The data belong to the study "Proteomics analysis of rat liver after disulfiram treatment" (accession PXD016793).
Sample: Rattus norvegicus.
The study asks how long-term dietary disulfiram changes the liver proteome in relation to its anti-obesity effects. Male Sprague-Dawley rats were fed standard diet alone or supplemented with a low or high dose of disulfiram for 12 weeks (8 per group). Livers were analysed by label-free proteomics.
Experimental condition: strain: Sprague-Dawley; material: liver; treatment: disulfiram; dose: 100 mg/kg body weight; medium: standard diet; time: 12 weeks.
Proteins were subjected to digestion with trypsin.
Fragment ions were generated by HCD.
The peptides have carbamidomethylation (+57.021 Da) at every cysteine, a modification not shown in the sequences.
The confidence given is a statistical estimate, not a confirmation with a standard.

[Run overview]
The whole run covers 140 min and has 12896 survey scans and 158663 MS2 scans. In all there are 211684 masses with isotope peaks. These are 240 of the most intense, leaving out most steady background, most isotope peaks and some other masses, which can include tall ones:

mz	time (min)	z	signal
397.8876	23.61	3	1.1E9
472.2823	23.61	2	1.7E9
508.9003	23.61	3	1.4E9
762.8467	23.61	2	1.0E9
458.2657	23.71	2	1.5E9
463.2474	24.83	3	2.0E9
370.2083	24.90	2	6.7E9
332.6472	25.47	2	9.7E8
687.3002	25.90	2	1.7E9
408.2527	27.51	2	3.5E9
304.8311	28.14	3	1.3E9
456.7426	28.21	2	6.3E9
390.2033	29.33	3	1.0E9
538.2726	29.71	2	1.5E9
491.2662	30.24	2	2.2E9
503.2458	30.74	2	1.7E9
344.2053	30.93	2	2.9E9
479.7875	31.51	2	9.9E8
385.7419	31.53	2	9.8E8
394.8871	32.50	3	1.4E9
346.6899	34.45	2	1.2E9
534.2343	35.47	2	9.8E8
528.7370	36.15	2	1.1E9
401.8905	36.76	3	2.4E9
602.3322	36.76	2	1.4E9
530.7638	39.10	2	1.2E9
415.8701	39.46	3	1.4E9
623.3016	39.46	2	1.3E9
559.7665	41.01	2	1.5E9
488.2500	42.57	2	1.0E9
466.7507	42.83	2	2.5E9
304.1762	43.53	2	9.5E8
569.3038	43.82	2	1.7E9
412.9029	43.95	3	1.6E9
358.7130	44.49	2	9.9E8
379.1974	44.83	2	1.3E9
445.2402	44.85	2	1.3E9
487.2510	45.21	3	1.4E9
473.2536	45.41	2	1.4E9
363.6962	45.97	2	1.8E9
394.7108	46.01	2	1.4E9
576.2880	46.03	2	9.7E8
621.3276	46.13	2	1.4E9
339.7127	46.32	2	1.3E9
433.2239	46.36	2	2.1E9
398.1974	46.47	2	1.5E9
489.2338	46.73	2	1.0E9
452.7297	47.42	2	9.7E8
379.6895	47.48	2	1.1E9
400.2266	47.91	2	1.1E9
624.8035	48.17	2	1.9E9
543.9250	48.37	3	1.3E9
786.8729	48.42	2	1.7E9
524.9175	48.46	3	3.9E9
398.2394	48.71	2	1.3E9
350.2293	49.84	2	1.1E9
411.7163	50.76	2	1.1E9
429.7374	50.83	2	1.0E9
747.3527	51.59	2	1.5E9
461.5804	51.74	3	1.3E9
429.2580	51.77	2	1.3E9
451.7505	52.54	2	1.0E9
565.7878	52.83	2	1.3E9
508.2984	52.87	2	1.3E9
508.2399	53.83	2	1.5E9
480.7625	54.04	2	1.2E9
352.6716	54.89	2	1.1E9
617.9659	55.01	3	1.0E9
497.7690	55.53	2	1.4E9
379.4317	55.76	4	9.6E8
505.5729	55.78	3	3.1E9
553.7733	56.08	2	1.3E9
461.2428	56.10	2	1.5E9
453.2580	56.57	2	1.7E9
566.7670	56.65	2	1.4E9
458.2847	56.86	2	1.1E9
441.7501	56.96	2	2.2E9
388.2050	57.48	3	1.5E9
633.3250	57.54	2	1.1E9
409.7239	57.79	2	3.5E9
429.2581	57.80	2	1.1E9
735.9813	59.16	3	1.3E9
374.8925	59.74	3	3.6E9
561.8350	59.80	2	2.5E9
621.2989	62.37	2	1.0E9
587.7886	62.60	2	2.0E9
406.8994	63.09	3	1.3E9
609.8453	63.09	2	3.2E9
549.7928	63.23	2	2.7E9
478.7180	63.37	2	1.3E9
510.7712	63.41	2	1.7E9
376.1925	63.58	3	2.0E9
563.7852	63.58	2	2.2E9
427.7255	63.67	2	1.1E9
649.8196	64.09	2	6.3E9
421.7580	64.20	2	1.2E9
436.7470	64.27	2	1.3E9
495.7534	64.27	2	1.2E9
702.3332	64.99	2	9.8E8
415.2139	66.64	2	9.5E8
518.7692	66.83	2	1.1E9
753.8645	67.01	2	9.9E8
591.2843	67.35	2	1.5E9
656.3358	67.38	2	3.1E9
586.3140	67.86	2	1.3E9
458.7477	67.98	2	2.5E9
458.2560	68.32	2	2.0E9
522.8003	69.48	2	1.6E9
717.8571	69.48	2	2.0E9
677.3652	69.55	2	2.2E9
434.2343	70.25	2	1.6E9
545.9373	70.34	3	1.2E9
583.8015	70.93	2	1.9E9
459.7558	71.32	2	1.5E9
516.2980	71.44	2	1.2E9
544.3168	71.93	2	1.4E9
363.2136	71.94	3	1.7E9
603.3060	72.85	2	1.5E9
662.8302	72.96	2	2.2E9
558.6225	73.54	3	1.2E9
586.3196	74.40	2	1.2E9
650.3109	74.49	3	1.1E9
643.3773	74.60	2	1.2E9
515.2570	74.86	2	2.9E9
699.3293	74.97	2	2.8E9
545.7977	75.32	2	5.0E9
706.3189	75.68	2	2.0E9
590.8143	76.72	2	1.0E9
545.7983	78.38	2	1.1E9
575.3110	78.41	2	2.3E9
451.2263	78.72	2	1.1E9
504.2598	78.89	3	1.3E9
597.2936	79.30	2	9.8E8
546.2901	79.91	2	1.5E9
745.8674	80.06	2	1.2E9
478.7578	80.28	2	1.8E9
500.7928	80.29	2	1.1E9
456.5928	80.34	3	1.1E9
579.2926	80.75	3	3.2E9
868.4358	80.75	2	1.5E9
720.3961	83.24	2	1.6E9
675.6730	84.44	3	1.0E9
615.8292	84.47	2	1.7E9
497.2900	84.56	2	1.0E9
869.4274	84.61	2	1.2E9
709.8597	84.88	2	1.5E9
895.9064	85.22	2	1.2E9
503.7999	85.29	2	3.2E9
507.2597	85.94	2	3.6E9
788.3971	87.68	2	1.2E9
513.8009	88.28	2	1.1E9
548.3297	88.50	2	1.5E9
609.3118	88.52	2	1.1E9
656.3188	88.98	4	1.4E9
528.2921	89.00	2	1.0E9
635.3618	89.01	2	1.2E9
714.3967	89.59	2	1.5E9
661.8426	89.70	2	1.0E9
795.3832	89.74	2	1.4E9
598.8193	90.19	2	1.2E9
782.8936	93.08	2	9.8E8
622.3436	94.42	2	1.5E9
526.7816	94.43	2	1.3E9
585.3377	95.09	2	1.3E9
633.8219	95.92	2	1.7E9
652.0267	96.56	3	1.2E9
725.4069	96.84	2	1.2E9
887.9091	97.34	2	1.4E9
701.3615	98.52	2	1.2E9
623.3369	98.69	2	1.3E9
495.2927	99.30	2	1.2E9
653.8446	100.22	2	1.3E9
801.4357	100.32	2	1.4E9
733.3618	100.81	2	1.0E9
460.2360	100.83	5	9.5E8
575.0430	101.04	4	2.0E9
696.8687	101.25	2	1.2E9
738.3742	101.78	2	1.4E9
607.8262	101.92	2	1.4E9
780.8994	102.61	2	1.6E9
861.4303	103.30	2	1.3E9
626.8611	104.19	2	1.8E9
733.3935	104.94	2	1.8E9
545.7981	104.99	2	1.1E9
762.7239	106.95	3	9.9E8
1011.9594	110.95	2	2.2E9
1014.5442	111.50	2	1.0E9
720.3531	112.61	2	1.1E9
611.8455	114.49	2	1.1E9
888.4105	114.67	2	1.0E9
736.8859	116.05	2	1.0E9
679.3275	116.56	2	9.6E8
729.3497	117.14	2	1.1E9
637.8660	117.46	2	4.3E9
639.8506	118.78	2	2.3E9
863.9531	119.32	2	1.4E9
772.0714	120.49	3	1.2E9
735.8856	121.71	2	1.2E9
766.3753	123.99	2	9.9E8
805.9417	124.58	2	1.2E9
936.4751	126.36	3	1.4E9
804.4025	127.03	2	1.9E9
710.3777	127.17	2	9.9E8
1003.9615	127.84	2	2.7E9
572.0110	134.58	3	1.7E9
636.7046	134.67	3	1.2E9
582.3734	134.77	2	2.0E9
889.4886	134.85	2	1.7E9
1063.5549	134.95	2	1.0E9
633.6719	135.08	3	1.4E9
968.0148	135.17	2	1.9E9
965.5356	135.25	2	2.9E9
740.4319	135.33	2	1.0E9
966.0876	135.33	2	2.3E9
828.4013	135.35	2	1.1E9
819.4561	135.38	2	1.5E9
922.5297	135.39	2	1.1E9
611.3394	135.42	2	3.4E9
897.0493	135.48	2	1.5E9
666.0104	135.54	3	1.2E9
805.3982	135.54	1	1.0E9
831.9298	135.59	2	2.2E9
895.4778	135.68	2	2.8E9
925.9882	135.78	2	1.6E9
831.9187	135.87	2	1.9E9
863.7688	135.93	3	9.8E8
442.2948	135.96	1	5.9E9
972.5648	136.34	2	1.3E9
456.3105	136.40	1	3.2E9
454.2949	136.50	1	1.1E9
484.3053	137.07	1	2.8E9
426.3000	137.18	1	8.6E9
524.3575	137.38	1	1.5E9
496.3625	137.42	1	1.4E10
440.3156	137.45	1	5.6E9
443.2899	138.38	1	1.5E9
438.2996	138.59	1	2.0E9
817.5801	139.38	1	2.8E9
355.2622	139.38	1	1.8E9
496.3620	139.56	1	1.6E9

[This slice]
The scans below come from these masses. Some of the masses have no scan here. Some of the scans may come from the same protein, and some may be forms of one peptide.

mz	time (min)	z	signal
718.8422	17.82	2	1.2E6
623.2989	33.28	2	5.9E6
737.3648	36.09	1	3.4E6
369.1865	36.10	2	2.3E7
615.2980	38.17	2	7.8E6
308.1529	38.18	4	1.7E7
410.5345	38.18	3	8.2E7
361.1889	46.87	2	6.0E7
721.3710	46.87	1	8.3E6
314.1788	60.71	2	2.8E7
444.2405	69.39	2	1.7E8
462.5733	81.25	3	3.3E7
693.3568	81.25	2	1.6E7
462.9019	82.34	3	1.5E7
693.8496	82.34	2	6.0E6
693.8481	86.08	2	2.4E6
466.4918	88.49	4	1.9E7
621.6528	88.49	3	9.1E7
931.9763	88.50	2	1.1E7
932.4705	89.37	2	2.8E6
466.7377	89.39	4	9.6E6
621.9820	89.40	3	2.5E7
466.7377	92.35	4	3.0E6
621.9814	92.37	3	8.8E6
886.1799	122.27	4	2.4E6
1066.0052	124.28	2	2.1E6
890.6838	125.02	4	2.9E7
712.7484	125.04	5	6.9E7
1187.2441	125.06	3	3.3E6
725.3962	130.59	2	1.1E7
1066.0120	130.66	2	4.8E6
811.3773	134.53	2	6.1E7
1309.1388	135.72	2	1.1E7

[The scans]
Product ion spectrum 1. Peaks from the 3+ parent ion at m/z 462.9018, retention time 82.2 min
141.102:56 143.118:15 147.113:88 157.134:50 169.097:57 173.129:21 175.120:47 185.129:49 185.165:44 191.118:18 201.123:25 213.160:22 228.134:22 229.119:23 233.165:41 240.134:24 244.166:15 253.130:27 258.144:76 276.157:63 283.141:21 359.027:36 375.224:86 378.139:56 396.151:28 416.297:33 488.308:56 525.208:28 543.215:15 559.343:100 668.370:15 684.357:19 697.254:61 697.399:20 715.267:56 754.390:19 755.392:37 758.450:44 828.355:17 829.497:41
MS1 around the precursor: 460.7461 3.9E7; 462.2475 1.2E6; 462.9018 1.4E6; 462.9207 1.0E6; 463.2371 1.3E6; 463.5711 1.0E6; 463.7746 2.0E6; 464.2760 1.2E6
Call: EEHFN(+0.98)GIALVEK
Confidence in the match: 0.95
Labelled peaks: y1 at 147.113 | int(IA-CO) at 157.134 | int(IA) at 185.129 | int(LV-CO) at 185.165 | int(VE-CO) at 201.123 | int(LV) at 213.160 | int(VE) at 229.119 | y2-H2O at 258.144 | y2 at 276.157 | y3 at 375.224 | b3-H2O at 378.139 | b3 at 396.151 | y4 at 488.308 | b4-H2O at 525.208 | b4 at 543.215 | y5 at 559.343 | b6-H2O at 697.254 | b6 at 715.267 | b7 at 828.355

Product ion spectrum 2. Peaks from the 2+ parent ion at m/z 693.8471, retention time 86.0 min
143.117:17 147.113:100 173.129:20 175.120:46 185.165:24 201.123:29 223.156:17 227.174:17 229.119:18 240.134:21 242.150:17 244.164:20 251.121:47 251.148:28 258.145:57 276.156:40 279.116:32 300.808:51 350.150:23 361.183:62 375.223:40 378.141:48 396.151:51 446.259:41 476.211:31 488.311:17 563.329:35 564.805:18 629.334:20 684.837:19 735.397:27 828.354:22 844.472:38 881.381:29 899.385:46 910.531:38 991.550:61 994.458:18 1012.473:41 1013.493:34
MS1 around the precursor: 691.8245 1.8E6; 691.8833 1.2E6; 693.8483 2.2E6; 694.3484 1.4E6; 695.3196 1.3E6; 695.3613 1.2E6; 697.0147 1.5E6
Same neutral mass as scan 1, in a different charge state, but 4 min later. Recurring here: that scan's b3, b7, y1, y2, y3 and y4.
Call: EEHFN(+0.98)GIALVEK
Confidence in the match: 0.90
Labelled peaks: y1 at 147.113 | int(VE-CO) at 201.123 | int(VE) at 229.119 | int(GIA) at 242.150 | y2-H2O at 258.145 | y2 at 276.156 | y3 at 375.223 | b3-H2O at 378.141 | b3 at 396.151 | y4 at 488.311 | y10 2+ at 564.805 | y11 2+ at 629.334 | p-H2O 2+ at 684.837 | b7 at 828.354 | y8 at 844.472 | b8-H2O at 881.381 | b8 at 899.385 | y9 at 991.550 | b9-H2O at 994.458 | b9 at 1012.473

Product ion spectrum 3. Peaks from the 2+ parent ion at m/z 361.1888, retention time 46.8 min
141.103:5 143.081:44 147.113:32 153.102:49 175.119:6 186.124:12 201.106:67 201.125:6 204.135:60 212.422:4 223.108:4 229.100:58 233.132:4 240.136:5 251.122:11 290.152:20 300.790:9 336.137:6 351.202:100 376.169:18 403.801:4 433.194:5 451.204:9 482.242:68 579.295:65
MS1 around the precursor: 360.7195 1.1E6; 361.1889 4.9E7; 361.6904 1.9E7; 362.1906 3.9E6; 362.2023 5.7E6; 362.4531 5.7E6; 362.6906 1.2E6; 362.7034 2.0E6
Call: AAPMFGK
Confidence in the match: 0.99
Labelled peaks: b2 at 143.081 | y1 at 147.113 | y2-H2O at 186.124 | int(PM-CO) at 201.106 | y2 at 204.135 | int(PM) at 229.100 | b3 at 240.136 | y5 2+ at 290.152 | int(MFG) at 336.137 | y3 at 351.202 | int(PMF) at 376.169 | y4 at 482.242 | y5 at 579.295

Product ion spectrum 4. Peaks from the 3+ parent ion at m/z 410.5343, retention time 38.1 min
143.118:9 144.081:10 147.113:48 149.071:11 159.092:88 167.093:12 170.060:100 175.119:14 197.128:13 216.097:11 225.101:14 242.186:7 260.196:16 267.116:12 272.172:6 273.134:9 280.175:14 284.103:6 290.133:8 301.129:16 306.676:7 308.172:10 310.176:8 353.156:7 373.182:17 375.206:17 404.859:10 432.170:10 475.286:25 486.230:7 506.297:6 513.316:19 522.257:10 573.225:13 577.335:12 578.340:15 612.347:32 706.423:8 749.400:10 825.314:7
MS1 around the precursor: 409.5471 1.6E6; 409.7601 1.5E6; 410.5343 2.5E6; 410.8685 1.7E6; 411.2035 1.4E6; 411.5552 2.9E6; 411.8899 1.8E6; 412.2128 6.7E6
Call: WMYHHSQLK
Confidence in the match: 0.99
Labelled peaks: y1 at 147.113 | immonium W at 159.092 | int(SQ) at 216.097 | y2-H2O at 242.186 | y2 at 260.196 | int(YH-CO) at 273.134 | a2 at 290.133 | int(YH) at 301.129 | y5 2+ at 306.676 | int(HSQ) at 353.156 | y6 2+ at 375.206 | p-NH3 3+ at 404.859 | int(MYH) at 432.170 | y4 at 475.286 | y8 2+ at 522.257 | y5 at 612.347 | y6 at 749.400

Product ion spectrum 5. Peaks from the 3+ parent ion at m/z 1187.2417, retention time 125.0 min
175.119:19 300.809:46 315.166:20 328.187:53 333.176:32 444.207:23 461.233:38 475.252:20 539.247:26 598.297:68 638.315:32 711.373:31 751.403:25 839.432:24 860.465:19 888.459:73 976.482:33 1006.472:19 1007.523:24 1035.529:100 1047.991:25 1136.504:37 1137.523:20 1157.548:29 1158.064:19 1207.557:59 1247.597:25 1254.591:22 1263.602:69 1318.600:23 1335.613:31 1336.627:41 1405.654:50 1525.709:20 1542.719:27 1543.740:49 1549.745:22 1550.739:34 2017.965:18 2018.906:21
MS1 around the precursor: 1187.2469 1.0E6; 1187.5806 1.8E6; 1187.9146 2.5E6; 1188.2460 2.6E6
Call: VDLFYLHFPDHGTPIEETLQACHQLHQEGK
Confidence in the match: 0.99
Labelled peaks: y3-H2O at 315.166 | b3 at 328.187 | y3 at 333.176 | y4-NH3 at 444.207 | y4 at 461.233 | b4 at 475.252 | int(DLFY) at 539.247 | y5 at 598.297 | b5 at 638.315 | y6 at 711.373 | b6 at 751.403 | y7 at 839.432 | a7 at 860.465 | b7 at 888.459 | y8 at 976.482 | a8 at 1007.523 | b8 at 1035.529 | y9 at 1136.504 | y10 at 1207.557 | b10 at 1247.597 | y22-NH3 2+ at 1254.591 | y11-NH3 at 1318.600 | y11 at 1335.613 | y23 2+ at 1336.627 | b13 at 1542.719 | y13 at 1549.745 | y13 iso1 at 1550.739 | y17 at 2017.965

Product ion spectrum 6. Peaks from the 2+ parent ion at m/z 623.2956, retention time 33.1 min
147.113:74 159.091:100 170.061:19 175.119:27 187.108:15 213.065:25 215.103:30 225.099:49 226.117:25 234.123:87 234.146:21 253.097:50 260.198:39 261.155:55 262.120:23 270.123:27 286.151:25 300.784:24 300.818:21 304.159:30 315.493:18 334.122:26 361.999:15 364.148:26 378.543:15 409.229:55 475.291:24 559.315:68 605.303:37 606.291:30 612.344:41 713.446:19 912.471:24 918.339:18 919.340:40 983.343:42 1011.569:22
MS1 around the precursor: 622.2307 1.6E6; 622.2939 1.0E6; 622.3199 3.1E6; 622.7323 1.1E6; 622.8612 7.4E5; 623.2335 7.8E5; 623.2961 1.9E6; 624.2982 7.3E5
Relative to scan 4, this peptide measures about 16.00 Da heavier. Shared peaks include scan 4's y1, y2, y4 and y5.
Call: WM(+15.99)YHHSQLK
Confidence in the match: 0.99
Labelled peaks: y1 at 147.113 | immonium W at 159.091 | y2 at 260.198 | b2-CH4SO at 270.123 | b2 at 334.122 | y4 at 475.291 | y5 at 612.344 | y7 at 912.471

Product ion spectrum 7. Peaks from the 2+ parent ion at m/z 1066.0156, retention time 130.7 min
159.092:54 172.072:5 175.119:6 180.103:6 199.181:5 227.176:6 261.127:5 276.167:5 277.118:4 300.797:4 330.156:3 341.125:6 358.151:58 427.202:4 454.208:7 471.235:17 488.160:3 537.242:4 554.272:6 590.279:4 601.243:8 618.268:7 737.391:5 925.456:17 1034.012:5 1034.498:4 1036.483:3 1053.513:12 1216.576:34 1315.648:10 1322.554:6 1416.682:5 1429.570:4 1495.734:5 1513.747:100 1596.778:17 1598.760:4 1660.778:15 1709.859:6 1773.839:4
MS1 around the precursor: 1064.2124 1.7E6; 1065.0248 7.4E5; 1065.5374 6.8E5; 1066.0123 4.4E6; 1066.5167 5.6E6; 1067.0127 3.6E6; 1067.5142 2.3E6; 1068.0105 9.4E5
Call: NGWIM(+15.99)PTVYQGMYNAITR
Confidence in the match: 0.90
Labelled peaks: immonium W at 159.092 | b2 at 172.072 | y1 at 175.119 | int(IM(+15.99)) at 261.127 | y2 at 276.167 | a3 at 330.156 | b3-NH3 at 341.125 | b3 at 358.151 | b4-NH3 at 454.208 | b4 at 471.235 | b5-CH4SO at 554.272 | a5 at 590.279 | b5-NH3 at 601.243 | b5 at 618.268 | y6 at 737.391 | y8 at 925.456 | p-CH4SO 2+ at 1034.012 | y9-NH3 at 1036.483 | y9 at 1053.513 | y10 at 1216.576 | y11 at 1315.648 | y12 at 1416.682 | y13-H2O at 1495.734 | y13 at 1513.747 | y14-CH4SO at 1596.778 | y14 at 1660.778 | y15-CH4SO at 1709.859

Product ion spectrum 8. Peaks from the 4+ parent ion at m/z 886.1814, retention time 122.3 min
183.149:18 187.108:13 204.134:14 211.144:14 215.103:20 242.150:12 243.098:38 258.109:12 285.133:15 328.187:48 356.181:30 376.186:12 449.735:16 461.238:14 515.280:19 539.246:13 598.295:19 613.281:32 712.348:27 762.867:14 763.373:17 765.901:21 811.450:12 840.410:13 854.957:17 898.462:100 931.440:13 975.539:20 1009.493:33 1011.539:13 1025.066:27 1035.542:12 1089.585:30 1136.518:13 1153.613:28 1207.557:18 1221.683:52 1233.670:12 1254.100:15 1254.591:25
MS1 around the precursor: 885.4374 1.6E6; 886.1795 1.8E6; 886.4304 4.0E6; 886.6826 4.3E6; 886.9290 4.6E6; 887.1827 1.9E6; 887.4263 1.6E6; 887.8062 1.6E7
Call: VDLFYLHFPD(-18.01)HGTPIEETLQACHQLHQEGK
Confidence in the match: 0.30
Runners-up: VDLFYLHFPDHGT(-18.01)PIEETLQACHQLHQEGK (prob. 0.05)
These differ only in where the modification sits.
Labelled peaks (first sequence): a2 at 187.108 | y2 at 204.134 | b2 at 215.103 | b3 at 328.187 | int(DLF) at 376.186 | y4 at 461.238 | y5 at 598.295 | b12 2+ at 712.348 | b13 2+ at 762.867 | b13 2+ iso1 at 763.373 | y17 2+ at 1009.493 | b8 at 1035.542 | y9 at 1136.518 | y10 at 1207.557 | y22 2+ at 1254.100 | y22 2+ iso1 at 1254.591

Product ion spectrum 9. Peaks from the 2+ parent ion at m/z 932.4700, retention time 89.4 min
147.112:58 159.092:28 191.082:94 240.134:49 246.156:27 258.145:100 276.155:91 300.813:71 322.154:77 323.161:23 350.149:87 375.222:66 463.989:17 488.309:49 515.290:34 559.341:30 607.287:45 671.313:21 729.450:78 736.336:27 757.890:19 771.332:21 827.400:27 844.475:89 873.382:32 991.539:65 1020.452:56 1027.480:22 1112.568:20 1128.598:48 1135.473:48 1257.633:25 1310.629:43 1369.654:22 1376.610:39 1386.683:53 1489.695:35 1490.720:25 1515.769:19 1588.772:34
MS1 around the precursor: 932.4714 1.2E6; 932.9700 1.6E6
Against scan 1, this peptide measures about 477.24 Da heavier. The peaks in common include scan 1's y1, y2, y3, y4 and y5. Shifted by that mass: that scan's b3 to 873.382 (b6 here), b4 to 1020.452 (b7 here).
Call: YWKEEHFN(+0.98)GIALVEK
Confidence in the match: 0.99
Labelled peaks: y1 at 147.112 | immonium W at 159.092 | y2-H2O at 258.145 | y2 at 276.155 | a2 at 322.154 | b2 at 350.149 | y3 at 375.222 | y4 at 488.309 | y5 at 559.341 | b4 at 607.287 | y7 at 729.450 | b5 at 736.336 | y13 2+ at 757.890 | y8 at 844.475 | b6 at 873.382 | y9 at 991.539 | b7 at 1020.452 | y10 at 1128.598 | b8 at 1135.473 | y11 at 1257.633 | y12-NH3 at 1369.654 | b11 at 1376.610 | y12 at 1386.683 | b12 at 1489.695 | b13 at 1588.772

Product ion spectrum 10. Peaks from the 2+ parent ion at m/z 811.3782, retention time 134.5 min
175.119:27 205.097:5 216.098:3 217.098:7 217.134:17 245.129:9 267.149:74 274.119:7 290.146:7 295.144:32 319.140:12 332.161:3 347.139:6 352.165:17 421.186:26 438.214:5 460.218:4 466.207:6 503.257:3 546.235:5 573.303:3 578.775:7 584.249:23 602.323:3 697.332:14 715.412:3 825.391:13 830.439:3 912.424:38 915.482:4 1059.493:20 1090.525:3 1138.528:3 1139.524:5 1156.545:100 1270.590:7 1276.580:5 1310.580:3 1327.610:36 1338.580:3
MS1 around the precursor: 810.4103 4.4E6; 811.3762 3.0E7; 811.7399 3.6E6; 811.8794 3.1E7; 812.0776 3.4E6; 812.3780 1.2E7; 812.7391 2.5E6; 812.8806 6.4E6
Call: FFGNPFSQLYMDR
Confidence in the match: 0.99
Labelled peaks: y1 at 175.119 | int(FG) at 205.097 | int(SQ) at 216.098 | int(PF-CO) at 217.134 | int(PF) at 245.129 | a2 at 267.149 | y2 at 290.146 | b2 at 295.144 | int(FGN) at 319.140 | int(PFS) at 332.161 | b3 at 352.165 | y3 at 421.186 | a4 at 438.214 | int(PFSQ) at 460.218 | b4 at 466.207 | b5-NH3 at 546.235 | int(PFSQL) at 573.303 | y9 2+ at 578.775 | y4 at 584.249 | y5 at 697.332 | y6 at 825.391 | y7 at 912.424 | y8 at 1059.493 | y9-H2O at 1138.528 | y9-NH3 at 1139.524 | y9 at 1156.545 | y10 at 1270.590 | y11-NH3 at 1310.580 | y11 at 1327.610

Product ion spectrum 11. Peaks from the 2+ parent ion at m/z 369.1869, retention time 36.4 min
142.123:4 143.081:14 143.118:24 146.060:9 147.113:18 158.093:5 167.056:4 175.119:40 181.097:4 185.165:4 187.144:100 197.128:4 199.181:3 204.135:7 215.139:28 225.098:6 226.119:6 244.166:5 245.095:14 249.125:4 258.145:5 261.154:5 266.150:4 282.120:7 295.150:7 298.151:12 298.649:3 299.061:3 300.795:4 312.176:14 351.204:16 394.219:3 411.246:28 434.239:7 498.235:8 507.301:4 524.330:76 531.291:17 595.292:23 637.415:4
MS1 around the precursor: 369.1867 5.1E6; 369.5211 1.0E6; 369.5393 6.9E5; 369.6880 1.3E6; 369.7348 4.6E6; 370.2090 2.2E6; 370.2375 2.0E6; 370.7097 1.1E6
Compared with scan 3, this peptide measures about 16.00 Da heavier. The peaks in common include scan 3's b2, y1, y2 and y3. Moved by the same mass, divided by the ion's charge: scan 3's y4 to 498.235, y5 to 595.292, y5 2+ to 298.151.
Call: AAPM(+15.99)FGK
Confidence in the match: 0.99
Labelled peaks: b2 at 143.081 | y1 at 147.113 | y2 at 204.135 | y5-CH4SO 2+ at 266.150 | y5 2+ at 298.151 | y3 at 351.204 | y4-CH4SO at 434.239 | y4 at 498.235 | y5-CH4SO at 531.291 | y5 at 595.292

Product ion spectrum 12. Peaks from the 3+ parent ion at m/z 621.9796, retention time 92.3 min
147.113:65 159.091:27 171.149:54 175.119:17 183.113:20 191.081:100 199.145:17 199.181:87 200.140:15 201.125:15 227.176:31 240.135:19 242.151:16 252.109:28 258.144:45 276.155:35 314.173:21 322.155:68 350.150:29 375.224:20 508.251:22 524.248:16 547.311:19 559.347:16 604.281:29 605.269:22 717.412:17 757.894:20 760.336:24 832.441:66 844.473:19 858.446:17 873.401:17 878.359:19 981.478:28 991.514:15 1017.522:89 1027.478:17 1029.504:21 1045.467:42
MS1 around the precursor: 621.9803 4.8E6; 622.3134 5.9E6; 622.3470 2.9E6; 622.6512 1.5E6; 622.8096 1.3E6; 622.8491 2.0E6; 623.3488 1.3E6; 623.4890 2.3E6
Same neutral mass as scan 9, at another charge, but 3 min later. The peaks in common include scan 9's b2, b6, y1, y2, y3, y5, y8 and y13 2+.
Call: YWKEEHFN(+0.98)GIALVEK
Confidence in the match: 0.95
Labelled peaks: y1 at 147.113 | immonium W at 159.091 | int(GIA) at 242.151 | y2-H2O at 258.144 | y2 at 276.155 | a2 at 322.155 | b2 at 350.150 | y3 at 375.224 | int(KEEH) at 524.248 | y5 at 559.347 | y13 2+ at 757.894 | y8 at 844.473 | b6 at 873.401

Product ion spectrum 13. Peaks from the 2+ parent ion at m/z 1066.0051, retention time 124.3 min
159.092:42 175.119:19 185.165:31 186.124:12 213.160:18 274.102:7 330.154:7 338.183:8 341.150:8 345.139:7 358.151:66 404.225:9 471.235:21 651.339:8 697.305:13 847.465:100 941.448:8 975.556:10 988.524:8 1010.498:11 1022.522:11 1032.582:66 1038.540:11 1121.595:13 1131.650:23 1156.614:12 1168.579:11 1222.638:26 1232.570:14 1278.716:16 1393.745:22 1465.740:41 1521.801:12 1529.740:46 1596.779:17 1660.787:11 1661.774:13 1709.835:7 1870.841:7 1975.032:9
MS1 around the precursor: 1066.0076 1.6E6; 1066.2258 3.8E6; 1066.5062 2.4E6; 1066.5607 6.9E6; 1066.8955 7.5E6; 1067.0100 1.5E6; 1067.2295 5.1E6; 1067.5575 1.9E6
Same precursor as scan 7, but 6 min earlier. A modification may sit on another residue here, which would move the fragments between the two sites. Recurring here: scan 7's b3, b4, y1 and y14.
Call: NGWIMPTVYQGM(+15.99)YNAITR
Confidence in the match: 0.90
Labelled peaks: immonium W at 159.092 | y1 at 175.119 | a3 at 330.154 | b3 at 358.151 | b4 at 471.235 | y8 at 941.448 | y10-CH4SO at 1168.579 | y10 at 1232.570 | y13-CH4SO at 1465.740 | y13 at 1529.740 | y14-CH4SO at 1596.779 | y14 at 1660.787
Apparently also in the isolation window: IVSGEAQTVHVTPENLQDFVGKPVFTVER (3+), giving b2 at 213.160 | y7 at 847.465 | y8 at 975.556 | b10 at 1022.522 | y9 at 1032.582 | b11 at 1121.595 | y10 at 1131.650 | b12 at 1222.638 | y11 at 1278.716 | y12 at 1393.745 | y13 at 1521.801 | y17 at 1975.032

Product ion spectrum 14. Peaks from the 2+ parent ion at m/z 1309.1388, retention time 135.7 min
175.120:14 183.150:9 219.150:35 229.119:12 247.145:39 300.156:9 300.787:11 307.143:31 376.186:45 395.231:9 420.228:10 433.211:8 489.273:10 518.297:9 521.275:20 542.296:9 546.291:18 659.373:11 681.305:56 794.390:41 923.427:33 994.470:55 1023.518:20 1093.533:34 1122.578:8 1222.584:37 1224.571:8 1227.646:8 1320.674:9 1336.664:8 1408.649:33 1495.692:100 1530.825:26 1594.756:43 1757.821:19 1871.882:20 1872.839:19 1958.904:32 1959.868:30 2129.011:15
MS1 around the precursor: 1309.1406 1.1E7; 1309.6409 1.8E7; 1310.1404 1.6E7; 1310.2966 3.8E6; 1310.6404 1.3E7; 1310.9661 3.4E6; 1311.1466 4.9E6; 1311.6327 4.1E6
Call: FVELGLSNYVSWEVAEICTLCK
Confidence in the match: 0.99
Labelled peaks: a2 at 219.150 | int(VE) at 229.119 | b2 at 247.145 | int(ELG) at 300.156 | y2 at 307.143 | b3 at 376.186 | y3 at 420.228 | b4 at 489.273 | a5 at 518.297 | y4 at 521.275 | b5 at 546.291 | b6 at 659.373 | y5 at 681.305 | y6 at 794.390 | y7 at 923.427 | y8 at 994.470 | b9 at 1023.518 | y9 at 1093.533 | b10 at 1122.578 | y10 at 1222.584 | y11 at 1408.649 | y12 at 1495.692 | y13 at 1594.756 | y14 at 1757.821 | y15 at 1871.882 | y16 at 1958.904 | y18 at 2129.011

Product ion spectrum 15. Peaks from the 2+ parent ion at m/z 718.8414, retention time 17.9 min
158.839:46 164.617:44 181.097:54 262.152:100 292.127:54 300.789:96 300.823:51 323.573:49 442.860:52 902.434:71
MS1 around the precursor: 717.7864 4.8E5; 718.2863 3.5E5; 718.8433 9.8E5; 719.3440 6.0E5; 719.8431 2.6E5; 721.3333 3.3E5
Call: YQDKDGKNPESR
Confidence in the match: 0.65
Labelled peaks: y2 at 262.152 | b2 at 292.127 | y8 at 902.434

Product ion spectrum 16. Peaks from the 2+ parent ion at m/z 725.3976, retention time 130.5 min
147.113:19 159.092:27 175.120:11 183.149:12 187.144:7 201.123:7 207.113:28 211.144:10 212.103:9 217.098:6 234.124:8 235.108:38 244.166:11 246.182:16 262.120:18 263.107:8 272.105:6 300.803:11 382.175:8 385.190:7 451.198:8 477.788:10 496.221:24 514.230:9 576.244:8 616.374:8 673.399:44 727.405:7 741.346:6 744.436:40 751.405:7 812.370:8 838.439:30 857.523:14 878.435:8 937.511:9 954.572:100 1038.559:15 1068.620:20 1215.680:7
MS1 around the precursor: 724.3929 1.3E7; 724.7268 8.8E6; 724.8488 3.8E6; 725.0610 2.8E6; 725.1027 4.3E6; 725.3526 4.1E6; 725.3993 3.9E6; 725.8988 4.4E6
Call: YAFNPLAGGLLTGR
Confidence in the match: 0.99
Labelled peaks: y1 at 175.120 | int(PL-CO) at 183.149 | a2 at 207.113 | int(PL) at 211.144 | int(NP) at 212.103 | b2-H2O at 217.098 | int(FN-CO) at 234.124 | b2 at 235.108 | int(FN) at 262.120 | b3 at 382.175 | y10 2+ at 477.788 | b4 at 496.221 | b5-NH3 at 576.244 | y6 at 616.374 | y7 at 673.399 | y8-NH3 at 727.405 | y8 at 744.436 | y9 at 857.523 | y10 at 954.572 | y11 at 1068.620 | y12 at 1215.680

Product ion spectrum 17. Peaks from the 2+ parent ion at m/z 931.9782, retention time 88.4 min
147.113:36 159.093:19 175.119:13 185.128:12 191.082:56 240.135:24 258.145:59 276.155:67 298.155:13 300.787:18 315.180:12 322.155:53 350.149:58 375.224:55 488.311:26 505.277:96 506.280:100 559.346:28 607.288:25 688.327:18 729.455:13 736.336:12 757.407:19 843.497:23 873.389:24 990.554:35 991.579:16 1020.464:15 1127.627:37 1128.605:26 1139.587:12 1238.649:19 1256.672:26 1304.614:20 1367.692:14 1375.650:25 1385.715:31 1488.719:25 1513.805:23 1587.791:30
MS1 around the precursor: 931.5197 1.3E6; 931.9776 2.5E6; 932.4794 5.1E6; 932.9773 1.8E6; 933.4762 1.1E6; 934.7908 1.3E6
Against scan 12, this peptide measures about 0.98 Da lighter. Recurring here: that scan's b2, b6, y1, y2, y3 and y5. Moved by the same mass, divided by the ion's charge: scan 12's y8 to 843.497, y13 2+ to 757.407.
Call: YWKEEHFNGIALVEK
Confidence in the match: 0.99
Labelled peaks: y1 at 147.113 | immonium W at 159.093 | int(IA) at 185.128 | y2-H2O at 258.145 | y2 at 276.155 | a2 at 322.155 | b2 at 350.149 | y3 at 375.224 | y4 at 488.311 | y5 at 559.346 | b4 at 607.288 | b11 2+ at 688.327 | y7 at 729.455 | b5 at 736.336 | y13 2+ at 757.407 | y8 at 843.497 | b6 at 873.389 | y9 at 990.554 | b7 at 1020.464 | y10 at 1127.627 | y11-H2O at 1238.649 | y11 at 1256.672 | b10 at 1304.614 | y12-H2O at 1367.692 | b11 at 1375.650 | y12 at 1385.715 | b12 at 1488.719 | y13 at 1513.805 | b13 at 1587.791

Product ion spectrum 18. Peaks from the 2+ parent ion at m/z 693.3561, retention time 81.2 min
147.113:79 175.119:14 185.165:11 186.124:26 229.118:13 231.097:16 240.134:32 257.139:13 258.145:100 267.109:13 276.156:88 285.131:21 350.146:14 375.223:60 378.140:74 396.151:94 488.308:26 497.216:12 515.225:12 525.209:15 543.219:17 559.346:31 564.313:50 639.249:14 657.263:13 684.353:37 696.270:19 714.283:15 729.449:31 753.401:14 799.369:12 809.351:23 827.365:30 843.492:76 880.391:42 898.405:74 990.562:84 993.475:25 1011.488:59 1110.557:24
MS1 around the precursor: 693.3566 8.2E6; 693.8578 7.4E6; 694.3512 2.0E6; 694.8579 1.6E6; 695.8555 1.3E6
Compared with scan 2, the neutral mass is about 0.98 Da lighter. The peaks in common include that scan's b3, y1, y2, y3 and y4. Moved by the same mass: scan 2's b7 to 827.365, b8 to 898.405, b9 to 1011.488, y8 to 843.492, y9 to 990.562.
Call: EEHFNGIALVEK
Confidence in the match: 0.99
Labelled peaks: y1 at 147.113 | int(VE) at 229.118 | a2 at 231.097 | y2-H2O at 258.145 | int(EH) at 267.109 | y2 at 276.156 | y3 at 375.223 | b3-H2O at 378.140 | b3 at 396.151 | y4 at 488.308 | a4 at 515.225 | b4-H2O at 525.209 | b4 at 543.219 | y5 at 559.346 | y10 2+ at 564.313 | b5-H2O at 639.249 | b5 at 657.263 | p-H2O 2+ at 684.353 | b6-H2O at 696.270 | b6 at 714.283 | y7 at 729.449 | a7 at 799.369 | b7-H2O at 809.351 | b7 at 827.365 | y8 at 843.492 | b8-H2O at 880.391 | b8 at 898.405 | y9 at 990.562 | b9-H2O at 993.475 | b9 at 1011.488 | b10 at 1110.557

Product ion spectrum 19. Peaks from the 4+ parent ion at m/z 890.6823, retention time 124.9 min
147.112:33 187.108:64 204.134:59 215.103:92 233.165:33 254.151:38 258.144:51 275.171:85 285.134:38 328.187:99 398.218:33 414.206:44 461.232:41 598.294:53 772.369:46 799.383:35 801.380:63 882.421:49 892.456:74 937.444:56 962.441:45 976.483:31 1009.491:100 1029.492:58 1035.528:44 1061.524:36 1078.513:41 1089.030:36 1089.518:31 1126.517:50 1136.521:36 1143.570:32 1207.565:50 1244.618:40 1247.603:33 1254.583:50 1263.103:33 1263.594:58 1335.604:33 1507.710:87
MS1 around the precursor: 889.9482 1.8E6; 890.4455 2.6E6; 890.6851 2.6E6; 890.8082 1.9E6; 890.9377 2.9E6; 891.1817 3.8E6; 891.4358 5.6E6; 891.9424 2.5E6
Same neutral mass as scan 5, at another charge and at about the same time. Shared peaks include that scan's b8, b10, y4, y5, y8, y9, y10 and y11.
Call: VDLFYLHFPDHGTPIEETLQACHQLHQEGK
Confidence in the match: 0.90
Labelled peaks: y1 at 147.112 | a2 at 187.108 | y2 at 204.134 | b2 at 215.103 | int(HF) at 285.134 | b3 at 328.187 | int(LHF) at 398.218 | y4 at 461.232 | y5 at 598.294 | y8 at 976.483 | y17 2+ at 1009.491 | b8 at 1035.528 | y9 at 1136.521 | y10 at 1207.565 | b10 at 1247.603 | y22-NH3 2+ at 1254.583 | y22 2+ at 1263.103 | y22 2+ iso1 at 1263.594 | y11 at 1335.604

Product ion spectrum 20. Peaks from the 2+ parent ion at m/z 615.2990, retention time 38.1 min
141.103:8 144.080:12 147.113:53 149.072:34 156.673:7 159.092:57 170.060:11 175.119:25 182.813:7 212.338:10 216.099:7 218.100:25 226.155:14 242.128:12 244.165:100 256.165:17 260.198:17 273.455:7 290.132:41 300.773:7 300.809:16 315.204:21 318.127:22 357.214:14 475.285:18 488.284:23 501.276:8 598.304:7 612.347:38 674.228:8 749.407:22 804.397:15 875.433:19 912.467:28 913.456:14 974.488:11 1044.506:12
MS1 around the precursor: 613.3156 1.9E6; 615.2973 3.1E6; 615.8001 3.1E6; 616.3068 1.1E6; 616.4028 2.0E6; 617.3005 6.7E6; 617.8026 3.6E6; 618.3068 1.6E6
Same neutral mass as scan 4, at another charge and at about the same time. Shared peaks include that scan's y1, y2, y4, y5 and y6.
Call: WMYHHSQLK
Confidence in the match: 0.99
Labelled peaks: y1 at 147.113 | immonium W at 159.092 | y2 at 260.198 | a2 at 290.132 | b2 at 318.127 | y4 at 475.285 | y5 at 612.347 | y6 at 749.407 | y7 at 912.467

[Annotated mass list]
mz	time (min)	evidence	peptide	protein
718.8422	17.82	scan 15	YQDKDGKNPESR (uncertain)	Akr7a3, if the peptide is right
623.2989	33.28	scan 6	WM(+15.99)YHHSQLK	Akr7a3
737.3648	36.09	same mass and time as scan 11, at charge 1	AAPM(+15.99)FGK	Akr7a3
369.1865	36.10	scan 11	AAPM(+15.99)FGK	Akr7a3
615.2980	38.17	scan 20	WMYHHSQLK	Akr7a3
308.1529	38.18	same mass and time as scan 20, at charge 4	WMYHHSQLK	Akr7a3
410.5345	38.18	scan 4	WMYHHSQLK	Akr7a3
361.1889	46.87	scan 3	AAPMFGK	Akr7a3
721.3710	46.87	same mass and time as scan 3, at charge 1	AAPMFGK	Akr7a3
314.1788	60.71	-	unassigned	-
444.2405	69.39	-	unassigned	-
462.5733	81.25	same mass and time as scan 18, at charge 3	EEHFNGIALVEK	Akr7a3
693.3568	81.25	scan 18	EEHFNGIALVEK	Akr7a3
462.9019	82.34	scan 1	EEHFN(+0.98)GIALVEK	Akr7a3
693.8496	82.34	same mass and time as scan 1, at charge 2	EEHFN(+0.98)GIALVEK	Akr7a3
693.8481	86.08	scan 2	EEHFN(+0.98)GIALVEK	Akr7a3
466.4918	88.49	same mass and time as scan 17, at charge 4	YWKEEHFNGIALVEK	Akr7a3
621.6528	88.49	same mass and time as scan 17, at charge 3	YWKEEHFNGIALVEK	Akr7a3
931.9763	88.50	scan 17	YWKEEHFNGIALVEK	Akr7a3
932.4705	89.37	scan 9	YWKEEHFN(+0.98)GIALVEK	Akr7a3
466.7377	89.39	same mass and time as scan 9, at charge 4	YWKEEHFN(+0.98)GIALVEK	Akr7a3
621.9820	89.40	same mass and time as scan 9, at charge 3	YWKEEHFN(+0.98)GIALVEK	Akr7a3
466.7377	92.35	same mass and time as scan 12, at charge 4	YWKEEHFN(+0.98)GIALVEK	Akr7a3
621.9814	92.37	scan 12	YWKEEHFN(+0.98)GIALVEK	Akr7a3
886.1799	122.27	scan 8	VDLFYLHFPD(-18.01)HGTPIEETLQACHQLHQEGK (only a guess)	Akr7a3, if the peptide is right
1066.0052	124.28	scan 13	NGWIMPTVYQGM(+15.99)YNAITR	Akr7a3
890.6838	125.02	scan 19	VDLFYLHFPDHGTPIEETLQACHQLHQEGK	Akr7a3
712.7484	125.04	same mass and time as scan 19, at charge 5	VDLFYLHFPDHGTPIEETLQACHQLHQEGK	Akr7a3
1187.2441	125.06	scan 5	VDLFYLHFPDHGTPIEETLQACHQLHQEGK	Akr7a3
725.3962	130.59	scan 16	YAFNPLAGGLLTGR	Akr7a3
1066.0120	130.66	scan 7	NGWIM(+15.99)PTVYQGMYNAITR	Akr7a3
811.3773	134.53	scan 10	FFGNPFSQLYMDR	Akr7a3
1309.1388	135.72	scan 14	FVELGLSNYVSWEVAEICTLCK	Akr7a3

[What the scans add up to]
- Scans 1, 2, 3, 4, 5, 6, 7, 9, 10, 11, 12, 13, 14, 16, 17, 18, 19 and 20: 9 peptides of Aldo-keto reductase family 7 member A3 (Akr7a3, P38918). These scans cover residues 74-80, 103-154, 156-173, 191-204, 219-246 and 266-274 of its 327 residues. Scans 8 and 15 may belong here too.